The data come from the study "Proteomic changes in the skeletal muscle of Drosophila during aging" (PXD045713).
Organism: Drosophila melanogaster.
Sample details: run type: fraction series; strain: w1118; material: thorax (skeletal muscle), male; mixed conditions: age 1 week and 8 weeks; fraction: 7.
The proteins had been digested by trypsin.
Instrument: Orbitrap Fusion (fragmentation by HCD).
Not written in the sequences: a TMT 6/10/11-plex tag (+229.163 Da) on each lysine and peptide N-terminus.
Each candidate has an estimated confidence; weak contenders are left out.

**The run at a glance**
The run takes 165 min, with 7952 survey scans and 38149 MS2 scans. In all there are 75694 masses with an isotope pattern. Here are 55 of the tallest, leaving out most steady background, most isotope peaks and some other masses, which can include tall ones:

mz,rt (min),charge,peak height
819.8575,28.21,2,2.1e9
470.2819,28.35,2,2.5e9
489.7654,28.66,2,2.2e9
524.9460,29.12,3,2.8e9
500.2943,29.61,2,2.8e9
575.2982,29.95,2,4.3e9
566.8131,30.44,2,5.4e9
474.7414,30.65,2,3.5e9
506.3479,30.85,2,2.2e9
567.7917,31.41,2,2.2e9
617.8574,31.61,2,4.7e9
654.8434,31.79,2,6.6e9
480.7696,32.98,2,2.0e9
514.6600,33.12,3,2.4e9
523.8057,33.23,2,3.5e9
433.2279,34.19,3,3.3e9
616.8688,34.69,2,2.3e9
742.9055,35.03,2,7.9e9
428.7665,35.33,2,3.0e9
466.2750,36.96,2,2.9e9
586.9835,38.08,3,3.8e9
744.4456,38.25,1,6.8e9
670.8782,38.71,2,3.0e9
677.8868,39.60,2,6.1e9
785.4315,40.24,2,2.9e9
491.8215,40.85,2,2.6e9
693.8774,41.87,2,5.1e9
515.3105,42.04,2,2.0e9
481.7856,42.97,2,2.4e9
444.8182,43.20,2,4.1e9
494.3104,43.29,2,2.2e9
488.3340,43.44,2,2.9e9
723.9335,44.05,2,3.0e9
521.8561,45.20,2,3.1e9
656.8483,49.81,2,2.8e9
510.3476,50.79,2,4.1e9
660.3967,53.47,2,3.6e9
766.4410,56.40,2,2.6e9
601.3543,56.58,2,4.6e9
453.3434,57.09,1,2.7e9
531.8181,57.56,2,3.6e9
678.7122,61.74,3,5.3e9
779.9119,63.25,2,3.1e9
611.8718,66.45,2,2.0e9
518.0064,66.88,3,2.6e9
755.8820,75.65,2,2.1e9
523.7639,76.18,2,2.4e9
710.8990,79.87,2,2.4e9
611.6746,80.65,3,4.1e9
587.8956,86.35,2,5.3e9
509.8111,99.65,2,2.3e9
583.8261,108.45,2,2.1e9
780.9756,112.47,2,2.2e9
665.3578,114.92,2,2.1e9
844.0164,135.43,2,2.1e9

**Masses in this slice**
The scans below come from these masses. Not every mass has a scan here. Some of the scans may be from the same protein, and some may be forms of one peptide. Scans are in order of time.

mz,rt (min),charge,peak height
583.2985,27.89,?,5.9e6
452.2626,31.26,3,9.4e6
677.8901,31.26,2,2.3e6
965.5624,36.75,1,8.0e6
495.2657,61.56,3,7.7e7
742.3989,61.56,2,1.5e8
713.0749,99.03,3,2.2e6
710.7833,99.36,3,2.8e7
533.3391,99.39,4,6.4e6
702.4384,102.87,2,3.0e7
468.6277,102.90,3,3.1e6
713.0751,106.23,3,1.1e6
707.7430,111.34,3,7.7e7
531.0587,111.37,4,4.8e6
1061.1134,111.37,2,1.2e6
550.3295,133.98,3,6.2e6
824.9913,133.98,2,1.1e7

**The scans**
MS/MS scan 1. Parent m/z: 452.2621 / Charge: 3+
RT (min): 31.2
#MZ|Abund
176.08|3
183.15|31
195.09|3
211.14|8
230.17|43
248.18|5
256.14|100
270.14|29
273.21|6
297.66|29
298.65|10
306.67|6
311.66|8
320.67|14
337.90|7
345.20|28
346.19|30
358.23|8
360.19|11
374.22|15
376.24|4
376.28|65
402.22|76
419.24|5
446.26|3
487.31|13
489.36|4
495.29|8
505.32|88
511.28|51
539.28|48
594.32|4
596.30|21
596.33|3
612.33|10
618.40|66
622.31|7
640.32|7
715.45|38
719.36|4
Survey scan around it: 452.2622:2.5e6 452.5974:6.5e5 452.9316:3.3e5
Interpreted peaks: 505.32 (y(2)) | 402.22 (b(2)) | 618.40 (y(3)) | 376.28 (y(1)) | 511.28 (a(3)) | 539.28 (b(3)) | 230.17 (whole tag) | 715.45 (y(4)) | 183.15 (PL-CO internal) | 270.14 (b(3)^2) | 345.20 (b(1)) | 374.22 (a(2)) | 320.67 (b(4)^2) | 487.31 (y(2)-H2O) | 360.19 (b(5)-H2O^2) | 612.33 (a(4)) | 311.66 (b(4)-H2O^2) | 211.14 (PL internal) | 358.23 (y(4)^2) | 640.32 (b(4)) | 622.31 (b(4)-H2O) | 446.26 (prec-H2O^3) | 195.09 (GH internal)
Interpretation: DGHTPLEK (0.99)
Source protein: Integrin linked kinase, isoform A (Ilk, Q9V400)

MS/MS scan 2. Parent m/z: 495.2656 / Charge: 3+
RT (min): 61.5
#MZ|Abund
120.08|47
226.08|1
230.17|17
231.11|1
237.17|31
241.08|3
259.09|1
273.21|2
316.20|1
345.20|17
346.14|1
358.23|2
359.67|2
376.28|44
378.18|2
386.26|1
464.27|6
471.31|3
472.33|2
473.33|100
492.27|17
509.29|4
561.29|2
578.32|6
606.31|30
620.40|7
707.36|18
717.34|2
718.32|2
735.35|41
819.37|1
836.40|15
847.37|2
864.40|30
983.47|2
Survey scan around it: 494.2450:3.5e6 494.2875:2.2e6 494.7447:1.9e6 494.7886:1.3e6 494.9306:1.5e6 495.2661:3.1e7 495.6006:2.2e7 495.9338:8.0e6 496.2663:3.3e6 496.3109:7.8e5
Interpreted peaks: 473.33 (y(2)) | 120.08 (imm F) | 376.28 (y(1)) | 735.35 (b(4)) | 237.17 (y(2)^2) | 864.40 (b(5)) | 606.31 (b(3)) | 707.36 (a(4)) | 345.20 (b(1)) | 230.17 (whole tag) | 492.27 (b(2)) | 836.40 (a(5)) | 620.40 (y(3)) | 578.32 (a(3)) | 464.27 (a(2)) | 241.08 (EE-H2O internal) | 718.32 (b(4)-NH3) | 717.34 (b(4)-H2O) | 847.37 (b(5)-NH3) | 259.09 (EE internal)
Interpretation: DFNEEFPK (0.99)
Source protein: Integrin linked kinase, isoform A (Ilk, Q9V400)

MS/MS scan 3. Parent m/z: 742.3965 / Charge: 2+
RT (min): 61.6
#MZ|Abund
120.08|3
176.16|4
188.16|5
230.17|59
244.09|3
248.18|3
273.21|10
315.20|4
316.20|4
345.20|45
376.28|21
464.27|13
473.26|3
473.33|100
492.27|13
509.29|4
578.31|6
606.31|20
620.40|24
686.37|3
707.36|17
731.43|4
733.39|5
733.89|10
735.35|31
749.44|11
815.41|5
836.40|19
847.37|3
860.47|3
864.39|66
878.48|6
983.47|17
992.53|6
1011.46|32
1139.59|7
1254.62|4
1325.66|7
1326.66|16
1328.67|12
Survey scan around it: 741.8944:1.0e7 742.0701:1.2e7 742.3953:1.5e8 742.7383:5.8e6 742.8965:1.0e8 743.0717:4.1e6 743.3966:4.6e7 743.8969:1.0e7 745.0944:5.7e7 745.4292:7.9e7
Same neutral mass as scan 2, in a different charge state and at about the same time. Recurring here: that scan's b(1), b(2), b(3), b(4), b(5), y(1), y(2) and y(3).
Interpreted peaks: 473.33 (y(2)) | 864.39 (b(5)) | 230.17 (whole tag) | 345.20 (b(1)) | 1011.46 (b(6)) | 735.35 (b(4)) | 620.40 (y(3)) | 376.28 (y(1)) | 606.31 (b(3)) | 836.40 (a(5)) | 983.47 (a(6)) | 707.36 (a(4)) | 492.27 (b(2)) | 464.27 (a(2)) | 749.44 (y(4)) | 733.89 (prec-NH3^2) | 1139.59 (y(7)) | 878.48 (y(5)) | 578.31 (a(3)) | 992.53 (y(6)) | 733.39 (prec-H2O^2) | 731.43 (y(4)-H2O) | 120.08 (imm F) | 847.37 (b(5)-NH3) | 860.47 (y(5)-H2O) | 244.09 (NE internal)
Interpretation: DFNEEFPK (0.99)
Source protein: Integrin linked kinase, isoform A (Ilk, Q9V400)

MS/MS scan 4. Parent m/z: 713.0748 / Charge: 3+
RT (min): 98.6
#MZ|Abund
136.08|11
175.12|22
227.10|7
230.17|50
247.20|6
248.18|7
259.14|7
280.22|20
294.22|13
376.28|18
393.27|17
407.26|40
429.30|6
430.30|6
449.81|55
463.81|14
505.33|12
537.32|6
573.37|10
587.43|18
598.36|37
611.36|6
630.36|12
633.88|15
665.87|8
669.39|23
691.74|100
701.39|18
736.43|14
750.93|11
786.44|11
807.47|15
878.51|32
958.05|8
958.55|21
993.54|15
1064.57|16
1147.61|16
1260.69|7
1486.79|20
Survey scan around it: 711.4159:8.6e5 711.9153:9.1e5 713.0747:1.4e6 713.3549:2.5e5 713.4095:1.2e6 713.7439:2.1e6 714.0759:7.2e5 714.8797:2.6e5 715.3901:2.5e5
Interpreted peaks: 691.74 (prec-CH4SO^3) | 230.17 (whole tag) | 407.26 (b(3)^2) | 878.51 (y(8)) | 175.12 (y(1)) | 1486.79 (y(14)-CH4SO) | 701.39 (b(9)^2) | 587.43 (b(1)) | 1064.57 (y(10)) | 1147.61 (y(11)-CH4SO) | 807.47 (y(7)) | 993.54 (y(9)) | 463.81 (b(4)^2) | 736.43 (y(6)) | 294.22 (b(1)^2) | 630.36 (b(7)^2) | 136.08 (imm Y) | 573.37 (y(5)) | 665.87 (b(8)^2) | 1260.69 (y(12)-CH4SO) | 259.14 (y(2)-NH3) | 537.32 (b(5)^2)
Interpretation: KPEIM(ox)ADAAYAILTR (0.99)
Source protein: Hydroxysteroid dehydrogenase-like protein 2 (Hsdl2, Q9VB10)

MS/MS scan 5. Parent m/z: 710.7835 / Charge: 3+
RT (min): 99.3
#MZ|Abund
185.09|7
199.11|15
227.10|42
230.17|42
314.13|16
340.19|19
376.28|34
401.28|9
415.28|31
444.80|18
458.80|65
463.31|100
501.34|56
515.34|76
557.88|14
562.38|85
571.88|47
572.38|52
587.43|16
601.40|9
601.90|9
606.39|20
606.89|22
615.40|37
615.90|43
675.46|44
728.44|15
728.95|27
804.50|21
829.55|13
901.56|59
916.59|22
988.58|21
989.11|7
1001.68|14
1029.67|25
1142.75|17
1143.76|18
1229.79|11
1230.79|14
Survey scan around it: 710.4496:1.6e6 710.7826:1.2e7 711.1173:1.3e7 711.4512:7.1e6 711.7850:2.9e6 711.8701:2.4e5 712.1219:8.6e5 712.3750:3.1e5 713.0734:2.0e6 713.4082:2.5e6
Interpreted peaks: 463.31 (y(2)) | 562.38 (y(3)) | 515.34 (b(5)^2) | 458.80 (b(4)^2) | 901.56 (y(6)) | 572.38 (b(6)^2 isotope) | 571.88 (b(6)^2) | 675.46 (y(4)) | 615.90 (b(7)^2 isotope) | 227.10 (PE internal) | 230.17 (whole tag) | 615.40 (b(7)^2) | 376.28 (y(1)) | 415.28 (b(3)^2) | 1029.67 (b(5)) | 916.59 (b(4)) | 606.89 (b(7)-H2O^2 isotope) | 988.58 (y(7)) | 804.50 (y(5)) | 606.39 (b(7)-H2O^2) | 340.19 (PEI internal) | 1143.76 (b(6) isotope) | 1142.75 (b(6)) | 587.43 (b(1)) | 314.13 (SPE internal) | 199.11 (PE-CO internal) | 728.44 (b(9)^2) | 1001.68 (a(5)) | 1230.79 (b(7) isotope) | 829.55 (b(3)) | 1229.79 (b(7)) | 185.09 (SP internal)
Interpretation: KIESLLSPEIVSK (0.99)
Source protein: Hydroxysteroid dehydrogenase-like protein 2 (Hsdl2, Q9VB10)

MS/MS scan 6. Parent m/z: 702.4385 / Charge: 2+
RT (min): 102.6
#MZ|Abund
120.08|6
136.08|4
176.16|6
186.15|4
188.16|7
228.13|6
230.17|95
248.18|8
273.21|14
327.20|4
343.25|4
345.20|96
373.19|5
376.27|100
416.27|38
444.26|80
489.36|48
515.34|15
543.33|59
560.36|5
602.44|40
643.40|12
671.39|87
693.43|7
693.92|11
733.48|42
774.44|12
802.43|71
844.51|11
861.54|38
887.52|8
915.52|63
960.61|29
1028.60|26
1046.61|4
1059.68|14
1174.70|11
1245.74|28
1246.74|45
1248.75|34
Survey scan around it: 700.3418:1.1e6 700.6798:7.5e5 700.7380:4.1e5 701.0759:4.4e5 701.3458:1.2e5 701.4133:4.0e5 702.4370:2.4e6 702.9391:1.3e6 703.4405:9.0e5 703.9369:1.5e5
Interpreted peaks: 376.27 (y(1)) | 345.20 (b(1)) | 230.17 (whole tag) | 671.39 (b(4)) | 444.26 (b(2)) | 802.43 (b(5)) | 915.52 (b(6)) | 543.33 (b(3)) | 489.36 (y(2)) | 733.48 (y(4)) | 602.44 (y(3)) | 416.27 (a(2)) | 861.54 (y(5)) | 960.61 (y(6)) | 1028.60 (b(7)) | 515.34 (a(3)) | 1059.68 (y(7)) | 643.40 (a(4)) | 774.44 (a(5)) | 693.92 (prec-NH3^2) | 844.51 (y(5)-NH3) | 887.52 (a(6)) | 693.43 (prec-H2O^2) | 228.13 (VQ internal) | 373.19 (QML internal) | 327.20 (VVQ internal)
Interpretation: DVVQMLIK (0.99)
Source protein: Integrin linked kinase, isoform A (Ilk, Q9V400)

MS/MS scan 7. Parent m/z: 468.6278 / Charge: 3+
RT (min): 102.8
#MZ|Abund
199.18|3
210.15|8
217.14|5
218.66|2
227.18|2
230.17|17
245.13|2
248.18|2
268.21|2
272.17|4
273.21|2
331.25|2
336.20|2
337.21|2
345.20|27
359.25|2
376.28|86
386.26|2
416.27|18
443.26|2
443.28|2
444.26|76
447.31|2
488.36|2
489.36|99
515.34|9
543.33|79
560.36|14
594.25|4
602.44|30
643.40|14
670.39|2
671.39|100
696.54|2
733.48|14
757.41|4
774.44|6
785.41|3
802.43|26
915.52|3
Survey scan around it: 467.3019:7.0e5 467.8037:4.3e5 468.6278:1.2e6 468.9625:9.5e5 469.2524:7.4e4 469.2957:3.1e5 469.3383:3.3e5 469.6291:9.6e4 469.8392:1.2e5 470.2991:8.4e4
The same neutral mass as scan 6, in a different charge state and at about the same time. Shared peaks include that scan's b(3), b(4), b(5), b(6), y(1), y(2), y(3) and y(4).
Interpreted peaks: 671.39 (b(4)) | 489.36 (y(2)) | 376.28 (y(1)) | 543.33 (b(3)) | 444.26 (b(2)) | 602.44 (y(3)) | 345.20 (b(1)) | 802.43 (b(5)) | 416.27 (a(2)) | 230.17 (whole tag) | 643.40 (a(4)) | 733.48 (y(4)) | 515.34 (a(3)) | 774.44 (a(5)) | 217.14 (ML-CO internal) | 199.18 (LI-CO internal) | 785.41 (b(5)-NH3) | 915.52 (b(6)) | 227.18 (LI internal) | 359.25 (y(1)-NH3) | 245.13 (ML internal)
Interpretation: DVVQMLIK (0.99)
Source protein: Integrin linked kinase, isoform A (Ilk, Q9V400)

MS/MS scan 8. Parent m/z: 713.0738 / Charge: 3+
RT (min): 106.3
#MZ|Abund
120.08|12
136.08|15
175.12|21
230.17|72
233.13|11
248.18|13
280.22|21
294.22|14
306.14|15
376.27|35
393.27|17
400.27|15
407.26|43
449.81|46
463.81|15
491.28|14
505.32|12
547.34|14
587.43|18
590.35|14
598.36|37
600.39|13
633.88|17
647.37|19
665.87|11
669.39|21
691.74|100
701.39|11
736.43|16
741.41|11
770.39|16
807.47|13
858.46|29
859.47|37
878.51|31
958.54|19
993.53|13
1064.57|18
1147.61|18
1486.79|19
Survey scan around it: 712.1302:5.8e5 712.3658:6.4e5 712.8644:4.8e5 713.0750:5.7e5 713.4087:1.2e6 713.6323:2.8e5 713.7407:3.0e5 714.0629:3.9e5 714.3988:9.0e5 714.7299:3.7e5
The same precursor as scan 4, but 8 min later. The peaks in common include that scan's b(8)^2, b(9)^2, y(1), y(6), y(7), y(8), y(9) and y(10).
Interpreted peaks: 691.74 (prec-CH4SO^3) | 230.17 (whole tag) | 407.26 (b(3)^2) | 878.51 (y(8)) | 175.12 (y(1)) | 1486.79 (y(14)-CH4SO) | 1064.57 (y(10)) | 587.43 (b(1)) | 1147.61 (y(11)-CH4SO) | 736.43 (y(6)) | 463.81 (b(4)^2) | 136.08 (imm Y) | 306.14 (AAY internal) | 294.22 (b(1)^2) | 807.47 (y(7)) | 993.53 (y(9)) | 701.39 (b(9)^2) | 665.87 (b(8)^2)
Interpretation: KPEIM(ox)ADAAYAILTR (0.99)
Source protein: Hydroxysteroid dehydrogenase-like protein 2 (Hsdl2, Q9VB10)

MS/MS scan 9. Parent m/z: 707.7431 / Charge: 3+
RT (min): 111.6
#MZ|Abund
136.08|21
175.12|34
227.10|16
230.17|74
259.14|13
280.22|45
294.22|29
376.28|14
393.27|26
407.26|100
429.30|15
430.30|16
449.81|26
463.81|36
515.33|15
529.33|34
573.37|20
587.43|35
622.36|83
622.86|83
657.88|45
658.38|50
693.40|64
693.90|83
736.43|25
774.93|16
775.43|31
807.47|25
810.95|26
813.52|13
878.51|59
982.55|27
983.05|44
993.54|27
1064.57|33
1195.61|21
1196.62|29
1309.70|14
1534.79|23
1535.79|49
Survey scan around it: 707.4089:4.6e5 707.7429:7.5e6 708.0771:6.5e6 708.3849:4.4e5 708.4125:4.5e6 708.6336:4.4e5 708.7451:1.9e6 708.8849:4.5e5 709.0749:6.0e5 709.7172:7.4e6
Compared with scan 8, the neutral mass is about 15.99 Da lighter. Shared peaks include that scan's b(3)^2, b(4)^2, y(1), y(6), y(7), y(8), y(9) and y(10). Shifted by that mass, divided by the ion's charge: scan 8's b(8)^2 to 657.88, b(9)^2 to 693.40.
Interpreted peaks: 407.26 (b(3)^2) | 622.86 (b(7)^2 isotope) | 622.36 (b(7)^2) | 693.90 (b(9)^2 isotope) | 230.17 (whole tag) | 693.40 (b(9)^2) | 878.51 (y(8)) | 658.38 (b(8)^2 isotope) | 657.88 (b(8)^2) | 463.81 (b(4)^2) | 587.43 (b(1)) | 529.33 (b(5)^2) | 175.12 (y(1)) | 1064.57 (y(10)) | 1196.62 (y(11) isotope) | 294.22 (b(1)^2) | 993.54 (y(9)) | 736.43 (y(6)) | 807.47 (y(7)) | 1534.79 (y(14)) | 1195.61 (y(11)) | 136.08 (imm Y) | 573.37 (y(5)) | 227.10 (PE internal) | 774.93 (b(10)^2) | 813.52 (b(3)) | 259.14 (y(2)-NH3)
Interpretation: KPEIMADAAYAILTR (0.99)
Source protein: Hydroxysteroid dehydrogenase-like protein 2 (Hsdl2, Q9VB10)

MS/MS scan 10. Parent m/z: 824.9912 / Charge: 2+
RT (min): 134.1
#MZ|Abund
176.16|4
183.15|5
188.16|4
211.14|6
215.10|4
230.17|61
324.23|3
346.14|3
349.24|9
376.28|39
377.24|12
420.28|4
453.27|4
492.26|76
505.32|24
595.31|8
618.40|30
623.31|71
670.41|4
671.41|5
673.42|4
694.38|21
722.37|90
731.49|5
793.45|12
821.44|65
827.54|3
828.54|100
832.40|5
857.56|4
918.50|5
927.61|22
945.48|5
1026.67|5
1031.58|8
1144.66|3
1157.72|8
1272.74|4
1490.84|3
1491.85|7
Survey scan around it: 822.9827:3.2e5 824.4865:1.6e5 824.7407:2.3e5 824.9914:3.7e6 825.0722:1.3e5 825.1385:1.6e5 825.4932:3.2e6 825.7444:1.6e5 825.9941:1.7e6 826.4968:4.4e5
Interpreted peaks: 828.54 (y(5)) | 722.37 (b(4)) | 492.26 (b(2)) | 623.31 (b(3)) | 821.44 (b(5)) | 230.17 (whole tag) | 376.28 (y(1)) | 618.40 (y(3)) | 505.32 (y(2)) | 927.61 (y(6)) | 694.38 (a(4)) | 377.24 (b(1)) | 793.45 (a(5)) | 349.24 (a(1)) | 595.31 (a(3)) | 1031.58 (b(7)) | 1157.72 (y(8)) | 211.14 (PI internal) | 731.49 (y(4)) | 183.15 (PI-CO internal) | 1026.67 (y(7)) | 918.50 (b(6)) | 1272.74 (y(9)) | 453.27 (PILE internal) | 346.14 (DMV internal) | 324.23 (PIL internal) | 1144.66 (b(8))
Interpretation: FDMVVPILEK (0.99)
Source protein: Integrin linked kinase, isoform A (Ilk, Q9V400)

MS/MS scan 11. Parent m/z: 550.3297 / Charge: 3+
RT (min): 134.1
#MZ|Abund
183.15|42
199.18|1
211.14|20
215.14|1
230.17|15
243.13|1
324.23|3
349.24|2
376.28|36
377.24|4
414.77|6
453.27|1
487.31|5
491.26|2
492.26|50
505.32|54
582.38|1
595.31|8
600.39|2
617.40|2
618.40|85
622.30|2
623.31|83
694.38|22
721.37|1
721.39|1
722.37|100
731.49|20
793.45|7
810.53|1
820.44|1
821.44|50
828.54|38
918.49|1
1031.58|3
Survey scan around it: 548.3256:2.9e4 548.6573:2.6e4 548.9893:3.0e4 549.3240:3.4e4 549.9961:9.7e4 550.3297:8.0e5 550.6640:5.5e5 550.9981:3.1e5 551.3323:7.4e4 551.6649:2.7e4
Same neutral mass as scan 10, in a different charge state and at about the same time. Shared peaks include that scan's b(5), b(6), b(7), y(1), y(2), y(3), y(4) and y(5).
Interpreted peaks: 722.37 (b(4)) | 618.40 (y(3)) | 623.31 (b(3)) | 505.32 (y(2)) | 492.26 (b(2)) | 821.44 (b(5)) | 183.15 (PI-CO internal) | 828.54 (y(5)) | 376.28 (y(1)) | 694.38 (a(4)) | 731.49 (y(4)) | 211.14 (PI internal) | 230.17 (whole tag) | 595.31 (a(3)) | 793.45 (a(5)) | 414.77 (y(5)^2) | 487.31 (y(2)-H2O) | 377.24 (b(1)) | 324.23 (PIL internal) | 1031.58 (b(7)) | 349.24 (a(1)) | 600.39 (y(3)-H2O) | 810.53 (y(5)-H2O) | 215.14 (LE-CO internal) | 918.49 (b(6)) | 453.27 (PILE internal) | 243.13 (LE internal)
Interpretation: FDMVVPILEK (0.99)
Source protein: Integrin linked kinase, isoform A (Ilk, Q9V400)

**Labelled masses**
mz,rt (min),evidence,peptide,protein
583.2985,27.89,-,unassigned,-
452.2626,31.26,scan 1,DGHTPLEK,Ilk
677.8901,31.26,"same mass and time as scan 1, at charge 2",DGHTPLEK,Ilk
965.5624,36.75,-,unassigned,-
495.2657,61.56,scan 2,DFNEEFPK,Ilk
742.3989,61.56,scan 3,DFNEEFPK,Ilk
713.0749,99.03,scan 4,KPEIM(ox)ADAAYAILTR,Hsdl2
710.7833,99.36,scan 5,KIESLLSPEIVSK,Hsdl2
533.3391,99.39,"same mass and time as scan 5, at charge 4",KIESLLSPEIVSK,Hsdl2
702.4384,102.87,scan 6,DVVQMLIK,Ilk
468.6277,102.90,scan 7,DVVQMLIK,Ilk
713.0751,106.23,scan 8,KPEIM(ox)ADAAYAILTR,Hsdl2
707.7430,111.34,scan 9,KPEIMADAAYAILTR,Hsdl2
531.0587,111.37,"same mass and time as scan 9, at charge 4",KPEIMADAAYAILTR,Hsdl2
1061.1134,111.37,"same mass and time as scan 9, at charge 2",KPEIMADAAYAILTR,Hsdl2
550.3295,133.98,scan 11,FDMVVPILEK,Ilk
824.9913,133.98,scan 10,FDMVVPILEK,Ilk

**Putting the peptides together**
- Scans 1, 2, 3, 6, 7, 10 and 11: 4 peptides of Integrin linked kinase, isoform A (Ilk, Q9V400). These scans cover residues 81-88, 132-139, 233-240 and 436-445 of its 448 residues.
- Scans 4, 5, 8 and 9: 2 peptides of Hydroxysteroid dehydrogenase-like protein 2 (Hsdl2, Q9VB10). These scans cover residues 220-234 and 310-322 of its 412 residues.